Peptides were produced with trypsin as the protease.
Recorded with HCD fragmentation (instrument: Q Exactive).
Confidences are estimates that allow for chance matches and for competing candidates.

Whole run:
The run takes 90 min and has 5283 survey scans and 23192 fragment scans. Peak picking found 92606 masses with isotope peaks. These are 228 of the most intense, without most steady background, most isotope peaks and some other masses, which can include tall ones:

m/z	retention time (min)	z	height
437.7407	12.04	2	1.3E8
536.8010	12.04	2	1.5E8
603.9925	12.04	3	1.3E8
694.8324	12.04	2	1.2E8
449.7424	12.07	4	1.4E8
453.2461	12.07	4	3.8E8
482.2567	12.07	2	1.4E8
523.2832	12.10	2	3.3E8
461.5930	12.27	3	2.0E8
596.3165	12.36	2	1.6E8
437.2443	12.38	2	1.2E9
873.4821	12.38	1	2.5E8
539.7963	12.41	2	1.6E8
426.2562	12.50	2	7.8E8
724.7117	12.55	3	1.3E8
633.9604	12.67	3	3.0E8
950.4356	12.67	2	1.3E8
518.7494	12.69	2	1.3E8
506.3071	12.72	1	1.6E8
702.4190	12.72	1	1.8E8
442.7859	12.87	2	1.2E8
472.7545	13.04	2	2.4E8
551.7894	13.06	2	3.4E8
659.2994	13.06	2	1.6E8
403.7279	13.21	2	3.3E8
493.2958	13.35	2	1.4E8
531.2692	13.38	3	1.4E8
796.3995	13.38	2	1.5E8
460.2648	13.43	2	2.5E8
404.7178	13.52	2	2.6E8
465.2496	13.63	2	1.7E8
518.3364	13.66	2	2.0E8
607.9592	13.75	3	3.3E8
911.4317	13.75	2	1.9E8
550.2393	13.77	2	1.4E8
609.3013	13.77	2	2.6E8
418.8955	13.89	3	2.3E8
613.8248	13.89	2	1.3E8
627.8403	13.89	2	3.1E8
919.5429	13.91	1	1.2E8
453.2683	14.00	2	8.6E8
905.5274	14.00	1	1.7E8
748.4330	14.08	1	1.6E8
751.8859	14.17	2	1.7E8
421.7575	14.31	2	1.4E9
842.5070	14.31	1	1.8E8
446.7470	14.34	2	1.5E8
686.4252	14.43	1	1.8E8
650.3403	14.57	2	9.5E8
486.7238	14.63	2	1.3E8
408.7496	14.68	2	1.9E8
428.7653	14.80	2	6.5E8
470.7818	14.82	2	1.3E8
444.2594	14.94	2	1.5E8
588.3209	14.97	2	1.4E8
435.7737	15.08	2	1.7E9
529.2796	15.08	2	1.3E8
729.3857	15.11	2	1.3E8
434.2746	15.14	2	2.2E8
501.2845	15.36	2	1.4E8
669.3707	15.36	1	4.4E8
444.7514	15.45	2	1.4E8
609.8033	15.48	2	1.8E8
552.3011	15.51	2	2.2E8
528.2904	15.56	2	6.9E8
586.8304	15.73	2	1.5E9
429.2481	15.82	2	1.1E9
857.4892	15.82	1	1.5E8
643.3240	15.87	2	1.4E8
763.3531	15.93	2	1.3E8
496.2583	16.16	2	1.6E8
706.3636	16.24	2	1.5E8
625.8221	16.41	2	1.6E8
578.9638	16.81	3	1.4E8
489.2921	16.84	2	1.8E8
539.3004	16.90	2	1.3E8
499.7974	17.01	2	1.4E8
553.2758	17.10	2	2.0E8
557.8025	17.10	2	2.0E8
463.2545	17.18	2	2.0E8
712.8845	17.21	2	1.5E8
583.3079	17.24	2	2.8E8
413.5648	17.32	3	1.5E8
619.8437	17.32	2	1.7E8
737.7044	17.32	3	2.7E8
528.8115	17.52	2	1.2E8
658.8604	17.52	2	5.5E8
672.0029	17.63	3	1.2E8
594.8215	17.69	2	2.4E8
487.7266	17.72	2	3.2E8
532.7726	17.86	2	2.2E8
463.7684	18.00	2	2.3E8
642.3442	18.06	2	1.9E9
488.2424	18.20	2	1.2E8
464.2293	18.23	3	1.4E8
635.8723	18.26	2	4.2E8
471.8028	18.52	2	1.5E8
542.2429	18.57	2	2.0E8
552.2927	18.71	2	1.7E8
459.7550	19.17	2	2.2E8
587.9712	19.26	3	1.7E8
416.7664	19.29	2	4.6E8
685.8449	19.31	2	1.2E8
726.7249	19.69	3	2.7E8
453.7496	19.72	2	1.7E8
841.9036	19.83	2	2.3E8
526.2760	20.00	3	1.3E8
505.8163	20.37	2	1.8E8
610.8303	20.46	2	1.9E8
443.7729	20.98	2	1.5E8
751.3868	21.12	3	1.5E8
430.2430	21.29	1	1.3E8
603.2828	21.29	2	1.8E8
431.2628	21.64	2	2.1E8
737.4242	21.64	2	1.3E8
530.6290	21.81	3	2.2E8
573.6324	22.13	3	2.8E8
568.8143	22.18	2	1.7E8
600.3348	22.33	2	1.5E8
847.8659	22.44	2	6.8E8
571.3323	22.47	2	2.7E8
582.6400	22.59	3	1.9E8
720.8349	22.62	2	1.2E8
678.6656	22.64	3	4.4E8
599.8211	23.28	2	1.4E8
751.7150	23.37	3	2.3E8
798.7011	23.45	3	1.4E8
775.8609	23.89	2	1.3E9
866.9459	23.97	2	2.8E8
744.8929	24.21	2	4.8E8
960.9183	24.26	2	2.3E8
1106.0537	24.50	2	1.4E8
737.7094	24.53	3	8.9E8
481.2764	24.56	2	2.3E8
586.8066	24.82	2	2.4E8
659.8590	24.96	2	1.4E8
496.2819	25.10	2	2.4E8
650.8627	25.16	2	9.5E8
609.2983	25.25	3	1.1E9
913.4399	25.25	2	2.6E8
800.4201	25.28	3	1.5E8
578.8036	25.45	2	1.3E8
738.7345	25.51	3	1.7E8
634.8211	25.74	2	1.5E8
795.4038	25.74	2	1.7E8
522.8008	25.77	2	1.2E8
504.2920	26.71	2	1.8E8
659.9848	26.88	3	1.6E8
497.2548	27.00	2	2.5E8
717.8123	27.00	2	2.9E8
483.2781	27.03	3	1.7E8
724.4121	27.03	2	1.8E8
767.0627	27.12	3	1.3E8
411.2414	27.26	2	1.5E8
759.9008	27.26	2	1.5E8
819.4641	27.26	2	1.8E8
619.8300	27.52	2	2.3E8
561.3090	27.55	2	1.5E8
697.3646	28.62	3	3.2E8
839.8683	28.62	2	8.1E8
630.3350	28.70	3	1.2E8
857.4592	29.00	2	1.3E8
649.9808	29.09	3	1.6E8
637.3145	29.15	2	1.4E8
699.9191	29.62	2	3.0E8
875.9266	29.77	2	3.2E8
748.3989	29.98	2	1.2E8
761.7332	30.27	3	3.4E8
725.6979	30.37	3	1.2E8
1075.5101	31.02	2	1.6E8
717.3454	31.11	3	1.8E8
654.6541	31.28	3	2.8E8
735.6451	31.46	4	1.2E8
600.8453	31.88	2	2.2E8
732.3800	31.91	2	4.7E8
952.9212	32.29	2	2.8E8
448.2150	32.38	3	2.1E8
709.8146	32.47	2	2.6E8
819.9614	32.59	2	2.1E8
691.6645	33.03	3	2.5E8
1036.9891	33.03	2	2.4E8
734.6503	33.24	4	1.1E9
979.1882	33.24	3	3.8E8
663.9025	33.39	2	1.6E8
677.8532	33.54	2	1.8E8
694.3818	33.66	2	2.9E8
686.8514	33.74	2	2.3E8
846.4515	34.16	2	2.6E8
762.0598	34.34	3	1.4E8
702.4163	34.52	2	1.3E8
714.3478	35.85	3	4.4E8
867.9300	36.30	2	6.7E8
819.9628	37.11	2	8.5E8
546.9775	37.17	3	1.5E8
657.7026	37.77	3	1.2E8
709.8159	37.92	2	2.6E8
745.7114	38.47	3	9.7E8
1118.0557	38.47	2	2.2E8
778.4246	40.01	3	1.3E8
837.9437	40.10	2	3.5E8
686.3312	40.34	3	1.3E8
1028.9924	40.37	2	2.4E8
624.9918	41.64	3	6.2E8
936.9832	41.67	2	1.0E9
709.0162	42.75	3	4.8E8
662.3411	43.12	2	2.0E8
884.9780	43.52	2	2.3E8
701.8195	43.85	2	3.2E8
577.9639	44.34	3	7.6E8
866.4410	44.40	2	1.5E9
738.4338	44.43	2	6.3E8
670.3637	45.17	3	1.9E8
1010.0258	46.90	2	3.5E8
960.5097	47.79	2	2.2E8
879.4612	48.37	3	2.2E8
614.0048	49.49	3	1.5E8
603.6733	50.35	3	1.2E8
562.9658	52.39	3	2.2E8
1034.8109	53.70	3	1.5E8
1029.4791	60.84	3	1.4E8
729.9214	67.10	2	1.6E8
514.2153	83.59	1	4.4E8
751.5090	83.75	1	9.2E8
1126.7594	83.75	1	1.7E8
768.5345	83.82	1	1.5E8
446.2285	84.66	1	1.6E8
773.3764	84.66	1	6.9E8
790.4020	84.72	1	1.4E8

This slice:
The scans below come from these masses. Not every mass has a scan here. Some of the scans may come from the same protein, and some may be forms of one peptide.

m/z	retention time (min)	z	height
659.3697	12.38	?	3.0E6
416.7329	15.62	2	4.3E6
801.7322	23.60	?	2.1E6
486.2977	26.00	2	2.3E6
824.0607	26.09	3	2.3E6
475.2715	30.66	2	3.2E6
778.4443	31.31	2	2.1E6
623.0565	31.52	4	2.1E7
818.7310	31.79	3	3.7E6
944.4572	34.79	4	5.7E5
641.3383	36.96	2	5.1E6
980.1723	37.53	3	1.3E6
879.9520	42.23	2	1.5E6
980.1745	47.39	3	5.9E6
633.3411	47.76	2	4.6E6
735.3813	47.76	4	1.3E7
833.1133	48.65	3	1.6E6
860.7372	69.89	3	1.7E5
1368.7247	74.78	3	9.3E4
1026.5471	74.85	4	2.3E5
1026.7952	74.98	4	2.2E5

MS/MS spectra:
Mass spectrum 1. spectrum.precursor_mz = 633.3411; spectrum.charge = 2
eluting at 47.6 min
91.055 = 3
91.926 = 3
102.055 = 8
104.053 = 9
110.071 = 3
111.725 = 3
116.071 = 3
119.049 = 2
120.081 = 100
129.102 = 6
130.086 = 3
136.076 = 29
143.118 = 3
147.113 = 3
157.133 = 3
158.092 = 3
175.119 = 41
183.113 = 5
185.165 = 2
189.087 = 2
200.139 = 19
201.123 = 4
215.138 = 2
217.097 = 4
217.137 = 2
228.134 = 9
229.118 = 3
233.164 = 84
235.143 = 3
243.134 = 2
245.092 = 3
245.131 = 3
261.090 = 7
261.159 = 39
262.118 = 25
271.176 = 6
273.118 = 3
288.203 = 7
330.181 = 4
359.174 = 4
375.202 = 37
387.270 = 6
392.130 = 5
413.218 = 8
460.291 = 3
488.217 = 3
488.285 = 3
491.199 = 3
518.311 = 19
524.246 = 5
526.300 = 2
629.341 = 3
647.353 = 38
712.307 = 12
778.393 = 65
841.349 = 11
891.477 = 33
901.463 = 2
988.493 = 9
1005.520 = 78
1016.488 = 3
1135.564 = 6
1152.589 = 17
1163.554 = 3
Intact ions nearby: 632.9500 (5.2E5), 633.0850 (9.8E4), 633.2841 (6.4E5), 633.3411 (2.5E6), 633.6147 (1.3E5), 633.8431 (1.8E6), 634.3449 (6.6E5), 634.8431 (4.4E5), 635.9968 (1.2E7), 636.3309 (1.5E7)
Sequences that fit:
  IFNLMEMVIR: 99%
Fragment assignments:
mz,ion
120.081,imm(F)
233.164,a2+
1005.520,y8+
778.393,y6+
175.119,y1+
261.159,b2+
647.353,y5+
375.202,b3+
891.477,y7+
262.118,FN internal
200.139,NL-CO internal
518.311,y4+
1152.589,y9+
988.493,y8-NH3+
228.134,NL internal
104.053,imm(M)
102.055,imm(E)
288.203,y2+
261.090,ME internal
387.270,y3+
271.176,y2-NH3+
1135.564,y9-NH3+
392.130,MEM internal
359.174,NLM internal
158.092,y1-NH3+
629.341,y5-H2O+
460.291,a4+
488.217,NLME internal
488.285,b4+
491.199,MEMV internal
245.131,LM internal
217.137,LM-CO internal

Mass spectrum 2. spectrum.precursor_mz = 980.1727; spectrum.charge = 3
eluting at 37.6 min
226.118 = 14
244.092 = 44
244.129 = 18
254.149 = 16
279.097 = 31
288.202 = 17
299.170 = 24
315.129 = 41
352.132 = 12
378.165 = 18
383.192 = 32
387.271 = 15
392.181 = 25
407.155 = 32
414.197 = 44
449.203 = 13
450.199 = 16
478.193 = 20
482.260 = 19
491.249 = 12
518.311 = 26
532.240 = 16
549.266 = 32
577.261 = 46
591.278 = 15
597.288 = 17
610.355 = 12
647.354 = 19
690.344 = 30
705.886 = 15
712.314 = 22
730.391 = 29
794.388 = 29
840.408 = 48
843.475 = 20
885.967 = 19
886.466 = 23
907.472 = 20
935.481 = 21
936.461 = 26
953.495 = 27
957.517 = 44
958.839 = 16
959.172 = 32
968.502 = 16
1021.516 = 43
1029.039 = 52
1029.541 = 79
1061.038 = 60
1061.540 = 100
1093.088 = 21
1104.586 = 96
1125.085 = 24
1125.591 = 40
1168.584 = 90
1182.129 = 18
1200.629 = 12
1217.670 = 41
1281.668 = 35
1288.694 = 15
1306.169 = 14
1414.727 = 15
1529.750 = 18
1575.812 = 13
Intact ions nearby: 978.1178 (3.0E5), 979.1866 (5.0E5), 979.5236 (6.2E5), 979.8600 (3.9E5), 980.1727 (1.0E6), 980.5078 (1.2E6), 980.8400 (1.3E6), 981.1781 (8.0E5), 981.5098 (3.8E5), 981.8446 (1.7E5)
Against scan 1, the neutral mass is about 1672.83 Da heavier. Shared peaks include that scan's y2+, y3+, y4+ and y5+.
Sequences that fit:
  VAQDYIKPGVEVDDKIFNLM[Oxidation]EMVIR: 99%
Fragment assignments:
mz,ion
1061.540,y18++ 13C
1104.586,y9-CH4SO+
1168.584,y9+
1029.541,y18-CH4SO++ 13C
1061.038,y18++
1029.039,y18-CH4SO++
577.261,b5+
414.197,b4+
957.517,y8-CH4SO+
1021.516,y8+
1217.670,y10-CH4SO+
315.129,AQD internal
1125.591,y19++ 13C
1281.668,y10+
383.192,PGVE internal
407.155,QDY internal
549.266,a5+
959.172,precursor-CH4SO+++ 13C
690.344,b6+
730.391,y6-CH4SO+
794.388,y6+
518.311,y4+
392.181,DYI internal
1125.085,y19++
299.170,b3+
886.466,b16++ 13C
1093.088,y19-CH4SO++
478.193,AQDY internal
843.475,y7-CH4SO+
907.472,y7+
885.967,b16++
482.260,PGVEV internal
647.354,y5+
1529.750,b14+
597.288,PGVEVD internal
288.202,y2+
958.839,precursor-CH4SO+++
254.149,PGV internal
1414.727,b13+
387.271,y3+
1575.812,y13-CH4SO+
1200.629,b11+

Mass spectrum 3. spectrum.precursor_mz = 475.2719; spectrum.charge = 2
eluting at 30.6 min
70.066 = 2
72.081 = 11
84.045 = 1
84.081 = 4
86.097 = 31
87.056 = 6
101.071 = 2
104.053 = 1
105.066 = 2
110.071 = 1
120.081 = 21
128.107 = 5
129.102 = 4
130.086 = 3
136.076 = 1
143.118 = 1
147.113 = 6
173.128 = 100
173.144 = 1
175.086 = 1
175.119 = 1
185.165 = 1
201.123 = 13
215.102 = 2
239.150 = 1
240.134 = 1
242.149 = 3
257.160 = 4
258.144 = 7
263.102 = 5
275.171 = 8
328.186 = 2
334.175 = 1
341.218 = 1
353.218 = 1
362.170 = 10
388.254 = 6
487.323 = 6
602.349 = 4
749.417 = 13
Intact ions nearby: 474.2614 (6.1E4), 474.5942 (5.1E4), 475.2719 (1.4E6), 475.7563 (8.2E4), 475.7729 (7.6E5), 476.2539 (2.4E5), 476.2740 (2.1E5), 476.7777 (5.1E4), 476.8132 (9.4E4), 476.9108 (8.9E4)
Sequences that fit:
  SIFDVLQK: 99%
Fragment assignments:
mz,ion
173.128,a2+
86.097,imm(L/I)
120.081,imm(F)
201.123,b2+
749.417,y6+
72.081,imm(V)
362.170,FDV internal
275.171,y2+
258.144,y2-NH3+
487.323,y4+
388.254,y3+
147.113,y1+
263.102,FD internal
129.102,y1-H2O+
257.160,y2-H2O+
84.081,imm(K-NH3)
602.349,y5+
130.086,y1-NH3+
242.149,LQ internal
101.071,imm(Q)
215.102,DV internal
328.186,DVL internal
341.218,VLQ internal
84.045,imm(Q-NH3)

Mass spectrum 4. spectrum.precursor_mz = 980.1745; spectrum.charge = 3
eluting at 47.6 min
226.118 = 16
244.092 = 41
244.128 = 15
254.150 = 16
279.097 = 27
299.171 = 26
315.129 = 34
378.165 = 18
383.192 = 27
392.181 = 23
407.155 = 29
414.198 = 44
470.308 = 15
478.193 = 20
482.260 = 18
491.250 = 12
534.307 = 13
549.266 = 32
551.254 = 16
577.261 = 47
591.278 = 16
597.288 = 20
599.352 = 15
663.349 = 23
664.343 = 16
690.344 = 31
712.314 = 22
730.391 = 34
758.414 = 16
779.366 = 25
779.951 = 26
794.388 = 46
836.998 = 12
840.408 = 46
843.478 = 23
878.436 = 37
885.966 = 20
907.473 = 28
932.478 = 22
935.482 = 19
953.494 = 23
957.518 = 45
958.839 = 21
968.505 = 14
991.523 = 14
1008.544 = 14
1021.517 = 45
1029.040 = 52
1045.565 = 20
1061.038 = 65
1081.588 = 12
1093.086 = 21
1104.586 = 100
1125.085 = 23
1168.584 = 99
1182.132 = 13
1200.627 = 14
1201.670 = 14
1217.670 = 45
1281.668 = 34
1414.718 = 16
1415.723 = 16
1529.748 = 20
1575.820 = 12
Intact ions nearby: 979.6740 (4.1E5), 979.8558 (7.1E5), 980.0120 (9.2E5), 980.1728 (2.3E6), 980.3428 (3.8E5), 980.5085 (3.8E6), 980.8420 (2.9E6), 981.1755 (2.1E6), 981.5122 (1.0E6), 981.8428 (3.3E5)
Same precursor as scan 2, but 10 min later. A modification may sit on another residue here, which would move the fragments between the two sites. Shared peaks include that scan's b16++, y6+, y7+, y8+, y9+, y10+, y18++ and y19++.
Sequences that fit:
  VAQDYIKPGVEVDDKIFNLMEM[Oxidation]VIR: 99%
Fragment assignments:
mz,ion
1104.586,y9-CH4SO+
1168.584,y9+
1061.038,y18++
1029.040,y18-CH4SO++
577.261,b5+
794.388,y6+
1021.517,y8+
957.518,y8-CH4SO+
1217.670,y10-CH4SO+
414.198,b4+
1281.668,y10+
730.391,y6-CH4SO+
315.129,AQD internal
549.266,a5+
690.344,b6+
407.155,QDY internal
907.473,y7+
383.192,PGVE internal
299.171,b3+
843.478,y7-CH4SO+
1125.085,y19++
392.181,DYI internal
663.349,y5+
1093.086,y19-CH4SO++
958.839,precursor-CH4SO+++
478.193,AQDY internal
885.966,b16++
597.288,PGVEVD internal
1529.748,b14+
482.260,PGVEV internal
1415.723,b13+ 13C
1414.718,b13+
254.150,PGV internal
599.352,y5-CH4SO+
470.308,y4-CH4SO+
1200.627,b11+
534.307,y4+
1575.820,y13-CH4SO+

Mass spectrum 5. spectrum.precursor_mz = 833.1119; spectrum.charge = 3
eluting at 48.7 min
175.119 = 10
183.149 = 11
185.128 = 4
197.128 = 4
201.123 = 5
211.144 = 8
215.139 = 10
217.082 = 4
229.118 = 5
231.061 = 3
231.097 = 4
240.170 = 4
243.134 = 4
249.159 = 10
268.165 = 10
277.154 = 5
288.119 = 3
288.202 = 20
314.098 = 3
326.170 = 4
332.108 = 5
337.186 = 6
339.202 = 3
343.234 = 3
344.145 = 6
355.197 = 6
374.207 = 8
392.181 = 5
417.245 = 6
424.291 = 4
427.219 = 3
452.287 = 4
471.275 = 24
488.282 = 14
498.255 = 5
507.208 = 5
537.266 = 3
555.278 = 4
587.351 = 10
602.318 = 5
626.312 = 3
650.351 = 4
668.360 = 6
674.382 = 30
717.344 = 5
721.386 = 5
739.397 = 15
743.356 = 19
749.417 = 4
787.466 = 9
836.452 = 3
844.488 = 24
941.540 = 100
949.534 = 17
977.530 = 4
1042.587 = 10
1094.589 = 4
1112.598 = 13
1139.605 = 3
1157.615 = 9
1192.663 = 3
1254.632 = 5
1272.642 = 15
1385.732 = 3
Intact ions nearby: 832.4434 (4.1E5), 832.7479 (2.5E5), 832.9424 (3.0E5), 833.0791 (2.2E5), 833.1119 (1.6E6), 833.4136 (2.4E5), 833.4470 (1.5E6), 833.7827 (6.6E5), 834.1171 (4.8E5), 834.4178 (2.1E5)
Sequences that fit:
  ALGPLSEAPIYIDDTPGLSVAEIR: 99%
Fragment assignments:
mz,ion
941.540,y9+
674.382,y6+
844.488,y8+
471.275,y9++
288.202,y2+
949.534,b10+
1272.642,y12+
739.397,b8+
488.282,y4+
1112.598,b11+
183.149,PL-CO internal
1042.587,y10+
175.119,y1+
587.351,y5+
249.159,IY-CO internal
215.139,EI-CO internal
268.165,LGP internal
787.466,y7+
1157.615,y11+
211.144,PL internal
374.207,PIY internal
344.145,IDD internal
668.360,b7+
355.197,GPLS internal
417.245,y3+
1254.632,y12-H2O+
229.118,ID internal
277.154,IY internal
507.208,YIDD internal
201.123,LS internal
392.181,YID internal
717.344,PIYIDD internal
332.108,DDT internal
721.386,b8-H2O+
602.318,PIYID internal
498.255,PLSEA internal
217.082,SE internal
650.351,b7-H2O+
185.128,b2+
1094.589,b11-H2O+
243.134,EI internal
424.291,a5+
452.287,b5+
1385.732,y13+
231.061,DD internal
427.219,PLSE internal
288.119,SEA internal
314.098,DDT-H2O internal
836.452,b9+
1139.605,y11-H2O+
339.202,b4+

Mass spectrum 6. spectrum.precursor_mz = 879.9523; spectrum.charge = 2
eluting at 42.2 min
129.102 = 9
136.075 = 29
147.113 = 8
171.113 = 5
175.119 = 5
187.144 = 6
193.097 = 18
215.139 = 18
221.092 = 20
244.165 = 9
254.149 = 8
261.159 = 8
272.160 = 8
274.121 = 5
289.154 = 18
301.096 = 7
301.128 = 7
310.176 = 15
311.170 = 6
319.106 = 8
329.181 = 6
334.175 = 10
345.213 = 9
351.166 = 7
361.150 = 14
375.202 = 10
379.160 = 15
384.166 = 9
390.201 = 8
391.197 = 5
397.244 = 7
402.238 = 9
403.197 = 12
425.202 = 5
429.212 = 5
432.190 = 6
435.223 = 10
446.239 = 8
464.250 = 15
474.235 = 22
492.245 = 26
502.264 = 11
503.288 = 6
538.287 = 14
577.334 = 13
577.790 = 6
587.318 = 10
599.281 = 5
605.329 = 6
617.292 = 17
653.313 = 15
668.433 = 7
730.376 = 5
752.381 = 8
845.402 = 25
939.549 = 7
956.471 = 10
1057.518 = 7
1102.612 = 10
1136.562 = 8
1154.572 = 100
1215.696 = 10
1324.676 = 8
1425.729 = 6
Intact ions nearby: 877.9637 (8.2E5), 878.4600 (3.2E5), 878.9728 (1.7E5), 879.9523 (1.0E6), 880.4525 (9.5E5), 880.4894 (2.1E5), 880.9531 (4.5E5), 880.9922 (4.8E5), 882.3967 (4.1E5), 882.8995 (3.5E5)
Sequences that fit:
  GYITGIPTGFVDLDYK: 99%
Fragment assignments:
mz,ion
1154.572,y10+
136.075,imm(Y)
492.245,b5+
474.235,b5-H2O+
221.092,b2+
215.139,IT internal
193.097,a2+
617.292,PTGFVD internal
464.250,a5+
310.176,y2+
653.313,y5+
538.287,y4+
577.334,a6+
403.197,PTGF internal
502.264,PTGFV internal
956.471,y8+
334.175,b3+
587.318,b6-H2O+
435.223,b4+
129.102,y1-H2O+
752.381,y6+
1136.562,y10-H2O+
147.113,y1+
1324.676,y12+
272.160,ITG internal
254.149,ITG-H2O internal
1057.518,y9+
577.790,y10++
605.329,b6+
1425.729,y13+
187.144,IT-CO internal
171.113,GI internal
425.202,y3+

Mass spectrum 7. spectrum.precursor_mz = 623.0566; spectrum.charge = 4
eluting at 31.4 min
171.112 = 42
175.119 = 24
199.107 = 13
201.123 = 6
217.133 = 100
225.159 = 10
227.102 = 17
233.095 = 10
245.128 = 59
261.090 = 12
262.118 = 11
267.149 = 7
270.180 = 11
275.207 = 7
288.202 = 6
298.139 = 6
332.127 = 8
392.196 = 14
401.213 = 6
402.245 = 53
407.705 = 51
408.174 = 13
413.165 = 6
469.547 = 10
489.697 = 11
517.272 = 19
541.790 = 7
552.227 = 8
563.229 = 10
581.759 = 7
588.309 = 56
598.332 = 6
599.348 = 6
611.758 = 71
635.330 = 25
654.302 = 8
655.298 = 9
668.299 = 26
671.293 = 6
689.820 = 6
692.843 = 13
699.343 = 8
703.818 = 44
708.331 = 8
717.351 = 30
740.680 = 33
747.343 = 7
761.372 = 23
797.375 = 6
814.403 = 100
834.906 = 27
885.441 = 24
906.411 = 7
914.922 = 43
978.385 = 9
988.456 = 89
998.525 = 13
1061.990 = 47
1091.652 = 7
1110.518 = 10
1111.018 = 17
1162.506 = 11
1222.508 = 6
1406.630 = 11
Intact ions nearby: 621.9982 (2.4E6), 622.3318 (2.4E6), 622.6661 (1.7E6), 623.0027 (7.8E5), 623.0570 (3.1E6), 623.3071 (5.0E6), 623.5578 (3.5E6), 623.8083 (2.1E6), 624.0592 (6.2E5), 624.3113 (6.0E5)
Sequences that fit: unknown

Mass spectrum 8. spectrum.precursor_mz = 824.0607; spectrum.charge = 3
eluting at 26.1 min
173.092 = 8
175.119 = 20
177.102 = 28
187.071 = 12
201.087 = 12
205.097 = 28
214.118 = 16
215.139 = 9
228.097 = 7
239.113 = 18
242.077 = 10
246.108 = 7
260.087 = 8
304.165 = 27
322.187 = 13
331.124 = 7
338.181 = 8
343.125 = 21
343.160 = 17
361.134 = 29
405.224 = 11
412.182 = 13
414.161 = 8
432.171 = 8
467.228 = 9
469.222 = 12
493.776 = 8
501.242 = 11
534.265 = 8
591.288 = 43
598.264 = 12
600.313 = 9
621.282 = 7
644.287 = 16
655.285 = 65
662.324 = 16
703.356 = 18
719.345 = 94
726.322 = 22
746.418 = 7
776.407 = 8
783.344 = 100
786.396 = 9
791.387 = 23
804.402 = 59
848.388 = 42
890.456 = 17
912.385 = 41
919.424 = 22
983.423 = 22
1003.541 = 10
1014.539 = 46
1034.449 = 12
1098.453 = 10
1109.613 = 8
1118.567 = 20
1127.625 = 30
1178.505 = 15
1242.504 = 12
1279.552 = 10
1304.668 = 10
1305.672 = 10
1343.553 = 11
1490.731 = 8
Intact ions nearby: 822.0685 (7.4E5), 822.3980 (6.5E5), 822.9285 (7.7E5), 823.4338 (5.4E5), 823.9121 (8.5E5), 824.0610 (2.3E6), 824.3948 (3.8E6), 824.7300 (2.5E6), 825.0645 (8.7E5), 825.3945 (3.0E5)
Sequences that fit:
  GFVYVHTPIITGSDAEGAGEM[Oxidation]FR: 99%
Fragment assignments:
mz,ion
783.344,y7+
719.345,y7-CH4SO+
655.285,y5+
804.402,b7+
1014.539,b9+
591.288,y5-CH4SO+
848.388,y8-CH4SO+
912.385,y8+
1127.625,b10+
361.134,TGSD internal
205.097,b2+
177.102,a2+
304.165,b3+
919.424,y9-CH4SO+
983.423,y9+
726.322,y6+
175.119,y1+
703.356,b6+
239.113,HT internal
662.324,y6-CH4SO+
1178.505,y12-CH4SO+
322.187,y2+
1034.449,y10-CH4SO+
469.222,y3+
1242.504,y12+
598.264,y4+
187.071,DA internal
201.087,AE internal
405.224,y3-CH4SO+
1343.553,y13+
501.242,YVHT internal
1279.552,y13-CH4SO+
242.077,GSD-H2O internal
1098.453,y10+
786.396,b7-H2O+
215.139,IT internal
467.228,b4+
260.087,GSD internal
338.181,VHT internal
173.092,AE-CO internal
534.265,y4-CH4SO+
1109.613,b10-H2O+
776.407,a7+
246.108,TGS internal
228.097,TGS-H2O internal
331.124,GSDA internal

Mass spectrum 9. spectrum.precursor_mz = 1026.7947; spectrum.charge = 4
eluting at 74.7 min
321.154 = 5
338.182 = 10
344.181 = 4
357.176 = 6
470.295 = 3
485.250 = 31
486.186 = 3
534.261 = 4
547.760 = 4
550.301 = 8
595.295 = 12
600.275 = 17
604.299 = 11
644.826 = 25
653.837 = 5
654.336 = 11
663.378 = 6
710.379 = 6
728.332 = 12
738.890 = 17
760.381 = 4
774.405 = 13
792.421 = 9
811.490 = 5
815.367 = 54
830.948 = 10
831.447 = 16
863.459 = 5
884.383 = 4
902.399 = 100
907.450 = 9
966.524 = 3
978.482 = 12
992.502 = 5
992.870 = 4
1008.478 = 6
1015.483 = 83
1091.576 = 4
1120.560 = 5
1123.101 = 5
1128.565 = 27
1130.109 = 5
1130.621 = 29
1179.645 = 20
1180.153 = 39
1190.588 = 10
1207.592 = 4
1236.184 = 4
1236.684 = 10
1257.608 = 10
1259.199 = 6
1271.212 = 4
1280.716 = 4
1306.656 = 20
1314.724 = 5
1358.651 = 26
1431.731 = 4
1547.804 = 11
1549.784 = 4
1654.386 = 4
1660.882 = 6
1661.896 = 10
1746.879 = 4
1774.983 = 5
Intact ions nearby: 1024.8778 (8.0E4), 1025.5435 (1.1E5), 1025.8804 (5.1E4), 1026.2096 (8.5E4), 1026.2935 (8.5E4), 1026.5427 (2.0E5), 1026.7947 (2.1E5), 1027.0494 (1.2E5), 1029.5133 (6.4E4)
Sequences that fit:
  IPPQNIEAEQSVLGAILLDKEVLSSVTEIISSQDFYR at M+2: 98%
Fragment assignments:
mz,ion
902.399,y7+
1015.483,y8+
815.367,y6+
1180.153,b22++ 13C
485.250,y3+
1128.565,y9+
1358.651,y11+
1306.656,b12+
1179.645,b22++
600.275,y4+
774.405,b7-H2O+
728.332,y5+
978.482,y17-NH3++
1547.804,b15+
1257.608,y10+
1661.896,b16+ 13C
1236.684,b23++ 13C
338.182,y2+
792.421,b7+
550.301,b5+
663.378,b6+
357.176,NIE internal
1660.882,b16+
992.502,b9+
863.459,b8+
1130.109,b21++
321.154,y2-NH3+
1120.560,b10+
1207.592,b11+
884.383,y7-H2O+
344.181,TEI internal
1236.184,b23++
470.295,LLDK internal

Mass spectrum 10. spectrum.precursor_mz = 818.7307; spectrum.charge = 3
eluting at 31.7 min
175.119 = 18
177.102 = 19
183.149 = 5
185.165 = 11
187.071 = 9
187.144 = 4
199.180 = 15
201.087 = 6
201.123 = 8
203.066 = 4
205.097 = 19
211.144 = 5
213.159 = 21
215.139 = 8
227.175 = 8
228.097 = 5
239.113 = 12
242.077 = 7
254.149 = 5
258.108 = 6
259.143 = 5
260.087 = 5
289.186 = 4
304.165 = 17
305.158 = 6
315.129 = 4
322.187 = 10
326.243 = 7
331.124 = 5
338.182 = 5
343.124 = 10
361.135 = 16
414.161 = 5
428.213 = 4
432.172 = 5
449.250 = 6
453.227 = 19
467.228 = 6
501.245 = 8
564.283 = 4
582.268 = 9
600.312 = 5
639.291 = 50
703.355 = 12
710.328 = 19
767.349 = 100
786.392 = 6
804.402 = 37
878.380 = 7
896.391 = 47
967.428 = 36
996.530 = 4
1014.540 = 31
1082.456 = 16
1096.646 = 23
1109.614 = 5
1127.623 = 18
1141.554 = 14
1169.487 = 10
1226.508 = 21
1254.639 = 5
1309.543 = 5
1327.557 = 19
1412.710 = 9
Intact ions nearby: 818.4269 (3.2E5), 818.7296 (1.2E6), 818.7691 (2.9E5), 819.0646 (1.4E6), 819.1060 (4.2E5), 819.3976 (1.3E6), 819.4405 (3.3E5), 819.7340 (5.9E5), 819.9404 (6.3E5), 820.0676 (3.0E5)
Relative to scan 8, this peptide measures about 15.99 Da lighter. The peaks in common include that scan's b3+, b4+, b6+, b7+, b9+, b10+, y1+ and y2+. Moved by the same mass: that scan's y3+ to 453.227, y4+ to 582.268, y5+ to 639.291, y6+ to 710.328, y7+ to 767.349.
Sequences that fit:
  GFVYVHTPIITGSDAEGAGEMFR: 99%
Fragment assignments:
mz,ion
767.349,y7+
639.291,y5+
896.391,y8+
804.402,b7+
967.428,y9+
1014.540,b9+
1226.508,y12+
177.102,a2+
205.097,b2+
453.227,y3+
710.328,y6+
1327.557,y13+
175.119,y1+
1127.623,b10+
304.165,b3+
1082.456,y10+
361.135,TGSD internal
199.180,II-CO internal
703.355,b6+
239.113,HT internal
1169.487,y11+
322.187,y2+
187.071,DA internal
582.268,y4+
501.245,YVHT internal
215.139,IT internal
227.175,II internal
878.380,y8-H2O+
242.077,GSD-H2O internal
201.087,AE internal
305.158,y2-NH3+
467.228,b4+
258.108,AEG internal
786.392,b7-H2O+
449.250,HTPI internal
260.087,GSD internal
1109.614,b10-H2O+
183.149,PI-CO internal
338.182,VHT internal
211.144,PI internal
1309.543,y13-H2O+
331.124,GSDA internal
203.066,SD internal
187.144,IT-CO internal
315.129,EGAG internal
996.530,b9-H2O+

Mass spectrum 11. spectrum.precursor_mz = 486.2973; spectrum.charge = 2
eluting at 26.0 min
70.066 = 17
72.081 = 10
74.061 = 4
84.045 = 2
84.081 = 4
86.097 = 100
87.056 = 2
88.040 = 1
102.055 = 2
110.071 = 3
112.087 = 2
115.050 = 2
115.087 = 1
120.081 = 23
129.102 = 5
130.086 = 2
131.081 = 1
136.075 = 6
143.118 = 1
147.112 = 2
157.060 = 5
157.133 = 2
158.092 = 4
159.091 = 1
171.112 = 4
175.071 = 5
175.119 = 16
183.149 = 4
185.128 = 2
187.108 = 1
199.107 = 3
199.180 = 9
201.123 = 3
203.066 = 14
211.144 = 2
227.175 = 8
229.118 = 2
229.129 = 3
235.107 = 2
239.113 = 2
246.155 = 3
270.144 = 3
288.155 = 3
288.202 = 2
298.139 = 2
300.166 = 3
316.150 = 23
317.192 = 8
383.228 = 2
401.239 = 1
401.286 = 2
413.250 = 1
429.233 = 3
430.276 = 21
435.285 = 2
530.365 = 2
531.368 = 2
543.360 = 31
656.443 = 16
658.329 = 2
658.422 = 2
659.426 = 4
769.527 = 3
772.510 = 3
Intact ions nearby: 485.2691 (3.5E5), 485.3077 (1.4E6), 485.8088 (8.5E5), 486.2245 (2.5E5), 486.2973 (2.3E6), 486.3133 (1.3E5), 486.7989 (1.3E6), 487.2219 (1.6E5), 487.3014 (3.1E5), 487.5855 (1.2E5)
Sequences that fit:
  SDLLILAAR: 50%
  SDLILIAAR: 50%
Fragment assignments under the best match:
mz,ion
86.097,imm(L/I)
543.360,y5+
316.150,b3+
430.276,y4+
656.443,y6+
175.119,y1+
203.066,b2+
199.180,LL-CO internal
227.175,LL internal
317.192,y3+
175.071,a2+
158.092,y1-NH3+
429.233,b4+
201.123,DL-CO internal
769.527,y7+
288.155,a3+
229.129,y2-NH3+
300.166,y3-NH3+
246.155,y2+
185.128,LA internal
112.087,imm(R-NH3)
229.118,DL internal
157.133,LA-CO internal
298.139,b3-H2O+
413.250,y4-NH3+
401.239,a4+
88.040,imm(D)

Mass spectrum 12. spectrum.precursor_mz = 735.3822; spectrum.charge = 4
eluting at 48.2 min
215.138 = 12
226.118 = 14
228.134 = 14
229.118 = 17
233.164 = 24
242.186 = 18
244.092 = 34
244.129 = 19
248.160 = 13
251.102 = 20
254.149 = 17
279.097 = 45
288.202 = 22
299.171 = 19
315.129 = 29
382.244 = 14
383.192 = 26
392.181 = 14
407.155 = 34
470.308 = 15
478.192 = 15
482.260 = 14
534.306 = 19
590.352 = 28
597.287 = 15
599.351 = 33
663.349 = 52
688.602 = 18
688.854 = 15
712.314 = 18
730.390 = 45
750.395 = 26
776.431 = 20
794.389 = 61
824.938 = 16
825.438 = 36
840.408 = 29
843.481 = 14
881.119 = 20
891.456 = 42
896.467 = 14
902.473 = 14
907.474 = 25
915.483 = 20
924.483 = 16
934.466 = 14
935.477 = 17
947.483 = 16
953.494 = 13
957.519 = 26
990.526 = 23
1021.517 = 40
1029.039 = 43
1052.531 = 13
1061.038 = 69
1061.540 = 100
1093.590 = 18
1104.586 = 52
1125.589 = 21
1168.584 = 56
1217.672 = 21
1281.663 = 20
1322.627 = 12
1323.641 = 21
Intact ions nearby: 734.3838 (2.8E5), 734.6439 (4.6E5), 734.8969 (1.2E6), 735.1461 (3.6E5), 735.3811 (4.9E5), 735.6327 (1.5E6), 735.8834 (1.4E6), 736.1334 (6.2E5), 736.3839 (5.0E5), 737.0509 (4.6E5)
The same neutral mass as scan 4, at another charge. The peaks in common include scan 4's y4+, y5+, y6+, y7+, y8+, y9+, y10+ and y18++.
Sequences that fit:
  VAQDYIKPGVEVDDKIFNLMEM[Oxidation]VIR: 99%
Fragment assignments:
mz,ion
1061.540,y18++ 13C
1061.038,y18++
794.389,y6+
1168.584,y9+
1104.586,y9-CH4SO+
663.349,y5+
730.390,y6-CH4SO+
1029.039,y18-CH4SO++
1021.517,y8+
407.155,QDY internal
599.351,y5-CH4SO+
315.129,AQD internal
750.395,y19+++
383.192,PGVE internal
957.519,y8-CH4SO+
907.474,y7+
288.202,y2+
1217.672,y10-CH4SO+
1281.663,y10+
299.171,b3+
534.306,y4+
254.149,PGV internal
597.287,PGVEVD internal
470.308,y4-CH4SO+
478.192,AQDY internal
902.473,y15-CH4SO++
392.181,DYI internal
482.260,PGVEV internal
382.244,KPGV internal
934.466,y15++
1052.531,y18-NH3++

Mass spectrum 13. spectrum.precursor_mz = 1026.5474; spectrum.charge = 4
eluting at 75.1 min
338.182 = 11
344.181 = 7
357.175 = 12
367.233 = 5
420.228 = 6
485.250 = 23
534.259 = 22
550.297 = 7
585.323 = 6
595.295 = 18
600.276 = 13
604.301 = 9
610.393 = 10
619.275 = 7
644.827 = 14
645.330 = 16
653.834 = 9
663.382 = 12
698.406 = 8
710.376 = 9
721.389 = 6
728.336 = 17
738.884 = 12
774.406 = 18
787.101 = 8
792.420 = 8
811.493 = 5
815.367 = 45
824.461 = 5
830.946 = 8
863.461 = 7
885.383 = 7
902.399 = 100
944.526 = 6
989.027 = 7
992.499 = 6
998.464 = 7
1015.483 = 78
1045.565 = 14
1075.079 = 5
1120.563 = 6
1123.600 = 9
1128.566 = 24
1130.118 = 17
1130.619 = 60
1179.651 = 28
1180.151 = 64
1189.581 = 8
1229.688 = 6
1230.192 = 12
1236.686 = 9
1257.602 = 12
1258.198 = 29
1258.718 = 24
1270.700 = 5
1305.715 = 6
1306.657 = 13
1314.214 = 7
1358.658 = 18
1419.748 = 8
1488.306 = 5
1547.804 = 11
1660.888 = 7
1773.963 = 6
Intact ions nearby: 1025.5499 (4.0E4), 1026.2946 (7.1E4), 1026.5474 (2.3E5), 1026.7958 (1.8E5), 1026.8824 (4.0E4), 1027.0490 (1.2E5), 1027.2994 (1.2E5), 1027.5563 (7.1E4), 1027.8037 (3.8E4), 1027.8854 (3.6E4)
Sequences that fit:
  IPPQNIEAEQSVLGAILLDKEVLSSVTEIISSQDFYR at M+1: 98%
Fragment assignments:
mz,ion
902.399,y7+
1015.483,y8+
1180.151,b22++ 13C
1130.619,b21++ 13C
815.367,y6+
1179.651,b22++
1128.566,y9+
485.250,y3+
1358.658,y11+
774.406,b7-H2O+
1130.118,b21++
728.336,y5+
600.276,y4+
1306.657,b12+
1257.602,y10+
663.382,b6+
357.175,NIE internal
338.182,y2+
1547.804,b15+
1189.581,b11-H2O+
1419.748,b13+
792.420,b7+
998.464,y8-NH3+
863.461,b8+
1660.888,b16+
344.181,TEI internal
1314.214,b25-H2O++
550.297,b5+
992.499,b9+
1773.963,b17+
1120.563,b10+
1270.700,b24-H2O++

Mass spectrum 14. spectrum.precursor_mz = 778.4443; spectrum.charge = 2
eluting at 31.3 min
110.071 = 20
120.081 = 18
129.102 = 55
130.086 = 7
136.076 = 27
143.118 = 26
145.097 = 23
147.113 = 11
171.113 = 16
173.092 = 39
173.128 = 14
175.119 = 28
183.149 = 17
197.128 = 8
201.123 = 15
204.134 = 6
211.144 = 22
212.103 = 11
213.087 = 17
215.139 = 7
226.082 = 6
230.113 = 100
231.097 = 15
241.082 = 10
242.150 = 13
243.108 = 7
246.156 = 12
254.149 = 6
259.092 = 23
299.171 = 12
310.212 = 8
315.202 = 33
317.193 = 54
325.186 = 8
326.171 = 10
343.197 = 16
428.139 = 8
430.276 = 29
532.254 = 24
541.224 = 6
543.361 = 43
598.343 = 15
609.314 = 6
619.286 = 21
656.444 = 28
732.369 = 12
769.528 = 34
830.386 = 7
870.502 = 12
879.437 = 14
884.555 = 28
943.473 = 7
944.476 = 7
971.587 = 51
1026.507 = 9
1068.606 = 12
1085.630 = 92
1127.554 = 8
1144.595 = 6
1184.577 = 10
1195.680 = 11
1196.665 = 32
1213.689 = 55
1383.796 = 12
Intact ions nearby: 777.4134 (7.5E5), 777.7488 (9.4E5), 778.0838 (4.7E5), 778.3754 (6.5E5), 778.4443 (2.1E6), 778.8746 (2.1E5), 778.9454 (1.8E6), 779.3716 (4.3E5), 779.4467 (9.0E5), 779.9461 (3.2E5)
Sequences that fit:
  TAGLQNSDLILIAAR: 99%
Fragment assignments:
mz,ion
230.113,b3+
1085.630,y10+
1213.689,y11+
317.193,y3+
971.587,y9+
543.361,y5+
173.092,b2+
769.528,y7+
315.202,a4+
1196.665,y11-NH3+
430.276,y4+
656.444,y6+
884.555,y8+
175.119,y1+
143.118,GL-CO internal
145.097,a2+
171.113,GL internal
343.197,b4+
598.343,y11-H2O++
242.150,LQ internal
246.156,y2+
1068.606,y10-NH3+
299.171,GLQ internal
1383.796,y13+
1195.680,y11-H2O+
212.103,b3-H2O+
325.186,b4-H2O+
243.108,QN internal

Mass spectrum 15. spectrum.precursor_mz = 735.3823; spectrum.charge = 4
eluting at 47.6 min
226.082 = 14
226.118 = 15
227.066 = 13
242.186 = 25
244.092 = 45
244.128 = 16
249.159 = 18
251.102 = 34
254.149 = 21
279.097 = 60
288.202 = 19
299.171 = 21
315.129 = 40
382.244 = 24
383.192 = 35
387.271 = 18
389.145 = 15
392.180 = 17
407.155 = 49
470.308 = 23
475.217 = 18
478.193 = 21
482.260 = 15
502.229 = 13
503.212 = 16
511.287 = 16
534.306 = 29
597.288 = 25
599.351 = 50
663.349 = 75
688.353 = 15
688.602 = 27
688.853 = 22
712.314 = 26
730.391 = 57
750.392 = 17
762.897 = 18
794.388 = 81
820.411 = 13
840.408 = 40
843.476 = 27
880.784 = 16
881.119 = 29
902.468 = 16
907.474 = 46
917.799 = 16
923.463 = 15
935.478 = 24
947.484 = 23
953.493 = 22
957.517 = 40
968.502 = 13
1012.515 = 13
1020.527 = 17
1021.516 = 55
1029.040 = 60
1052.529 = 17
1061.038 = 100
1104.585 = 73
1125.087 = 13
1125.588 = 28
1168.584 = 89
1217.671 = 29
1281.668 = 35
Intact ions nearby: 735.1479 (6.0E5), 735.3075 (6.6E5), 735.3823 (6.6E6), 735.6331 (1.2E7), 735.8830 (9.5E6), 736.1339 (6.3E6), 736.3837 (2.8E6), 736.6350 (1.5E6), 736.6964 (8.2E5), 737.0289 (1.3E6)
Same precursor as scan 12. The peaks in common include scan 12's y5+, y6+, y7+, y8+, y9+, y10+, y18++ and y19+++.
Sequences that fit:
  VAQDYIKPGVEVDDKIFNLMEM[Oxidation]VIR: 99%
Fragment assignments:
mz,ion
1061.038,y18++
1168.584,y9+
794.388,y6+
663.349,y5+
1104.585,y9-CH4SO+
1029.040,y18-CH4SO++
730.391,y6-CH4SO+
1021.516,y8+
599.351,y5-CH4SO+
407.155,QDY internal
907.474,y7+
957.517,y8-CH4SO+
315.129,AQD internal
1281.668,y10+
383.192,PGVE internal
881.119,y22+++ 13C
1217.671,y10-CH4SO+
534.306,y4+
1125.588,y19++ 13C
843.476,y7-CH4SO+
597.288,PGVEVD internal
382.244,KPGV internal
470.308,y4-CH4SO+
478.193,AQDY internal
254.149,PGV internal
299.171,b3+
288.202,y2+
387.271,y3+
762.897,y12++
392.180,DYI internal
1052.529,y18-NH3++
750.392,y19+++
880.784,y22+++
923.463,y23+++
482.260,PGVEV internal
1125.087,y19++
820.411,y13++
1012.515,y17++

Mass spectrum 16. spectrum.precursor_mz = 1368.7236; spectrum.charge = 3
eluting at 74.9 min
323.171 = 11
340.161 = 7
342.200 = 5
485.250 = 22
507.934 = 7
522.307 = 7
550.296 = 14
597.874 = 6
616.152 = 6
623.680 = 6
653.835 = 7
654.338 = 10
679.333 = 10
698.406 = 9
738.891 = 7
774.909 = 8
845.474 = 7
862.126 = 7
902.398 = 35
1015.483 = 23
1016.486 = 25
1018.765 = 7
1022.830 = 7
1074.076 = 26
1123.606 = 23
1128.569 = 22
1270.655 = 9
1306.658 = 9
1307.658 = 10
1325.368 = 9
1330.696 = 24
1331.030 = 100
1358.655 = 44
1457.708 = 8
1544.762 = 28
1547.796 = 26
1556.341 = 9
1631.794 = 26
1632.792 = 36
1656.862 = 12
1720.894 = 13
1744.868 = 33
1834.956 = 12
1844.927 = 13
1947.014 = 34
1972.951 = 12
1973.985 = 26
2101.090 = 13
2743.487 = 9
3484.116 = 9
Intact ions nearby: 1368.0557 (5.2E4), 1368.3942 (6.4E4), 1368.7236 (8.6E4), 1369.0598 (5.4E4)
Sequences that fit:
  IPPQNIEAEQSVLGAILLDKEVLSSVTEIISSQDFYR at M+2: 70%
  IPPQNIEAEQ[Deamidated]SVLGAILLDKEVLSSVTEIISSQDFYR at M+1: 20%
Fragment assignments under the best match:
mz,ion
1358.655,y11+
1632.792,y14+ 13C
902.398,y7+
1744.868,y15+
1544.762,y13+
1547.796,b15+
1631.794,y14+
1016.486,y8+ 13C
1015.483,y8+
485.250,y3+
1128.569,y9+
550.296,b5+
2101.090,y18+
1972.951,y17+
323.171,PPQ internal
1307.658,b12+ 13C
1306.658,b12+
1457.708,y12+
340.161,PQN internal
342.200,LLD internal

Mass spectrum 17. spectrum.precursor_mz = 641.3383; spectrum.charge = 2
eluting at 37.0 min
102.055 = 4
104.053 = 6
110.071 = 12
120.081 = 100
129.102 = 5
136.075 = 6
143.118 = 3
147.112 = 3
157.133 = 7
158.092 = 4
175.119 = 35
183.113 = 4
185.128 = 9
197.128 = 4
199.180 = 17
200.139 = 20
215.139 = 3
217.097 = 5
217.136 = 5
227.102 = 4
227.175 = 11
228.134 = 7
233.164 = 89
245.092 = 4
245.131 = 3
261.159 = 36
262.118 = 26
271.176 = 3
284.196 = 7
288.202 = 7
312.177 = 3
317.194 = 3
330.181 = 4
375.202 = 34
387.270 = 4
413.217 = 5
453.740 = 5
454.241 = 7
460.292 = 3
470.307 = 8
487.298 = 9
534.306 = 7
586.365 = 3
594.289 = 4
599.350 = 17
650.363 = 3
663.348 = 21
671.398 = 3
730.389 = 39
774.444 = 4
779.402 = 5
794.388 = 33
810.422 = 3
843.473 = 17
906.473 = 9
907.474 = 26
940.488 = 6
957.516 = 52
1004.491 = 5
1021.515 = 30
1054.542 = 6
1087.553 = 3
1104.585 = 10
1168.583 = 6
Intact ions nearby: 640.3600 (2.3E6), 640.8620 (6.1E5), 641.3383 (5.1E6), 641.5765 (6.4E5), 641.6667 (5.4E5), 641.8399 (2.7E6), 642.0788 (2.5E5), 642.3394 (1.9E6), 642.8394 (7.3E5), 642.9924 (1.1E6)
Relative to scan 1, the neutral mass is about 15.99 Da heavier. Shared peaks include that scan's b2+, b3+, y1+, y2+ and y3+. Moved by the same mass: scan 1's y4+ to 534.306, y5+ to 663.348, y6+ to 794.388, y7+ to 907.474, y8+ to 1021.515.
Sequences that fit:
  IFNLMEM[Oxidation]VIR: 99%
Fragment assignments:
mz,ion
120.081,imm(F)
233.164,a2+
957.516,y8-CH4SO+
730.389,y6-CH4SO+
261.159,b2+
175.119,y1+
375.202,b3+
794.388,y6+
1021.515,y8+
907.474,y7+
262.118,FN internal
663.348,y5+
200.139,NL-CO internal
599.350,y5-CH4SO+
843.473,y7-CH4SO+
1104.585,y9-CH4SO+
470.307,y4-CH4SO+
288.202,y2+
228.134,NL internal
534.306,y4+
454.241,y7++
1168.583,y9+
104.053,imm(M)
217.136,LM-CO internal
1004.491,y8-NH3+
387.270,y3+
102.055,imm(E)
158.092,y1-NH3+
245.131,LM internal
271.176,y2-NH3+

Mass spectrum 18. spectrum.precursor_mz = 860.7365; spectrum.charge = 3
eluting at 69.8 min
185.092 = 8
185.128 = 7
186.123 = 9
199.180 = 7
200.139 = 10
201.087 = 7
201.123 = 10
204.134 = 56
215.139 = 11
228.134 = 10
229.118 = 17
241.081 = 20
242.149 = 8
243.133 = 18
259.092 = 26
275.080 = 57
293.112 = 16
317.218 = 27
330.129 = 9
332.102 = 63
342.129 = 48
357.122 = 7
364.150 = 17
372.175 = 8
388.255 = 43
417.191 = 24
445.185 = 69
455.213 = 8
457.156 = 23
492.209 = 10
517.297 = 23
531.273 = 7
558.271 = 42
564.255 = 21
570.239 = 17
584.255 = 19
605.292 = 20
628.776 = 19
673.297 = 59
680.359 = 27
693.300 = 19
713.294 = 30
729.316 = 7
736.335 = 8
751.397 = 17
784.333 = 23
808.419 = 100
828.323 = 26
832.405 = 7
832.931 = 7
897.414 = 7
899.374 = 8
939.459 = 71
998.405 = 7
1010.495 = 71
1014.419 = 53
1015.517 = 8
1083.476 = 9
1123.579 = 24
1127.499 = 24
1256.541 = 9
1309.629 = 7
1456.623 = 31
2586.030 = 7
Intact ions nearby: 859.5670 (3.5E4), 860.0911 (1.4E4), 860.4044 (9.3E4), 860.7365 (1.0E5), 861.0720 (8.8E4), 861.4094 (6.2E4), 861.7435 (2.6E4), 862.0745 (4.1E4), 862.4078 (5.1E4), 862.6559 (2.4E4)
Sequences that fit:
  NC[Carbamidomethyl]GIIDPEDIEEAIAMGAYEALGK at M+1: 99%
Fragment assignments:
mz,ion
808.419,y8+
939.459,y9+
1010.495,y10+
445.185,b4+
332.102,b3+
673.297,b6+
275.080,b2+
204.134,y2+
1014.419,b9+
342.129,DPE internal
388.255,y4+
558.271,b5+
1456.623,b13+
713.294,PEDIEE internal
317.218,y3+
680.359,y6+
259.092,EE internal
1127.499,b10+
1123.579,y11+
417.191,a4+
457.156,DPED internal
517.297,y5+
241.081,EE-H2O internal
584.255,PEDIE internal
243.133,IE internal
229.118,ID internal
751.397,y7+
364.150,AYE internal
293.112,YE internal
215.139,IE-CO internal
201.123,ID-CO internal
186.123,y2-H2O+
330.129,EEA internal
1256.541,b11+
455.213,IDPE internal
242.149,ALG internal
372.175,IEE internal
201.087,EA internal
185.128,AI internal

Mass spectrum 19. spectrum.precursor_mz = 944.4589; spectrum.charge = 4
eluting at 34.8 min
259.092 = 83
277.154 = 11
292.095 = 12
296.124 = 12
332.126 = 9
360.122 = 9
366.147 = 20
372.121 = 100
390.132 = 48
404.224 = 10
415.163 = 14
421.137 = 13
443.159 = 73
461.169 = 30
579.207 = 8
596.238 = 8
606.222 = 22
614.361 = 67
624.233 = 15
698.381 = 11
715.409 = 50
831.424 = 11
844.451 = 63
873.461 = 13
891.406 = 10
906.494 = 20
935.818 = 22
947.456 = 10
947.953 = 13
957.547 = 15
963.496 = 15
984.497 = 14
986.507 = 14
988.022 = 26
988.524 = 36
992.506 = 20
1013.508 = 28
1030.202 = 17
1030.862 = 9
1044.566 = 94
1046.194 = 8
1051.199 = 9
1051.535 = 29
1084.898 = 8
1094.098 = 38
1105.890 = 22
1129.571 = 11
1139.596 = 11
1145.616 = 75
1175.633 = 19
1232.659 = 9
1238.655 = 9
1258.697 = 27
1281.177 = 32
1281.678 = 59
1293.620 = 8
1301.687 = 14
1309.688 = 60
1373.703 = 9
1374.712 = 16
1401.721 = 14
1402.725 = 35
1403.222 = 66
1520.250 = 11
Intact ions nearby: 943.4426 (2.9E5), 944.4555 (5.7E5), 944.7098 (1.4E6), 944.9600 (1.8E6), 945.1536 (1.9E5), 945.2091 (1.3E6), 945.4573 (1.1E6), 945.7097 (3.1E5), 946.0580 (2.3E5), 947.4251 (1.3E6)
Sequences that fit:
  EEMAYLSM[Oxidation]GEGPNYVLYRPYHLTSIETPLSAAR: 99%
Fragment assignments:
mz,ion
372.121,b3-H2O+
1044.566,y10+
259.092,b2+
1145.616,y11+
443.159,b4-H2O+
614.361,y6+
1403.222,y25++ 13C
844.451,y8+
1309.688,y23++
1281.678,y22++ 13C
715.409,y7+
390.132,b3+
1094.098,y19++
988.524,y17++ 13C
1402.725,y25++
1281.177,y22++
461.169,b4+
1051.535,y28+++ 13C
1013.508,y27+++
1258.697,y12+
988.022,y17++
606.222,b5-H2O+
366.147,MAY internal
906.494,y16++
1175.633,y20++
624.233,b5+
984.497,y26+++
421.137,SM[Oxidation]GE internal
873.461,y23+++
292.095,SM[Oxidation]G internal
698.381,y13++
277.154,YL internal
404.224,y4+
1051.199,y28+++
1232.659,y21++
332.126,EMA internal
596.238,a5+

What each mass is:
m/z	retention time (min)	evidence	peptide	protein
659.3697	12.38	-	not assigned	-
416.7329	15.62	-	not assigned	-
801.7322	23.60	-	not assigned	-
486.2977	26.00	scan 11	SDLLILAAR (I or L uncertain)	Replicative DNA helicase (A3DHM9)
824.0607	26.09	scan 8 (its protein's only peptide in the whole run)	GFVYVHTPIITGSDAEGAGEM[Oxidation]FR	asnS (rests on one peptide)
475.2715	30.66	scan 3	SIFDVLQK	Replicative DNA helicase (A3DHM9)
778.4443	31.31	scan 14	TAGLQNSDLILIAAR	Replicative DNA helicase (A3DHM9)
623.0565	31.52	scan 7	not assigned	-
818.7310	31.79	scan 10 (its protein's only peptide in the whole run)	GFVYVHTPIITGSDAEGAGEMFR	asnS (rests on one peptide)
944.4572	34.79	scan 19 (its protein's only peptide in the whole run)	EEMAYLSM[Oxidation]GEGPNYVLYRPYHLTSIETPLSAAR	SAF domain protein (F4LW53) (rests on one peptide)
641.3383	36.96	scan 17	IFNLMEM[Oxidation]VIR	mvhA
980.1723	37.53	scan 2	VAQDYIKPGVEVDDKIFNLM[Oxidation]EMVIR	mvhA
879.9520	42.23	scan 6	GYITGIPTGFVDLDYK	Replicative DNA helicase (A3DHM9)
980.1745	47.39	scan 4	VAQDYIKPGVEVDDKIFNLMEM[Oxidation]VIR	mvhA
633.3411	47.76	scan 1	IFNLMEMVIR	mvhA
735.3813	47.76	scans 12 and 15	VAQDYIKPGVEVDDKIFNLMEM[Oxidation]VIR	mvhA
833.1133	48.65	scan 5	ALGPLSEAPIYIDDTPGLSVAEIR	Replicative DNA helicase (A3DHM9)
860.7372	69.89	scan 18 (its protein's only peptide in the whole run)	NC[Carbamidomethyl]GIIDPEDIEEAIAMGAYEALGK at M+1	nuoF (rests on one peptide)
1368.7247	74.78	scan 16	IPPQNIEAEQSVLGAILLDKEVLSSVTEIISSQDFYR at M+2 (uncertain)	Replicative DNA helicase (A3DHM9)
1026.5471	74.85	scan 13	IPPQNIEAEQSVLGAILLDKEVLSSVTEIISSQDFYR at M+1	Replicative DNA helicase (A3DHM9)
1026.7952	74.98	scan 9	IPPQNIEAEQSVLGAILLDKEVLSSVTEIISSQDFYR at M+2	Replicative DNA helicase (A3DHM9)

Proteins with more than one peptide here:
- Scans 1, 2, 4, 12, 15 and 17: 2 peptides of F420-non-reducing hydrogenase subunit A (mvhA, Q50783, Methanothermobacter thermautotrophicus). These scans cover residues 413-437 of its 472 residues.
- Scans 3, 5, 6, 9, 11, 13, 14 and 16: 6 peptides of Replicative DNA helicase (Cthe_2256, A3DHM9, Acetivibrio thermocellus). These scans cover residues 9-45, 146-153, 181-211 and 279-302 of its 445 residues.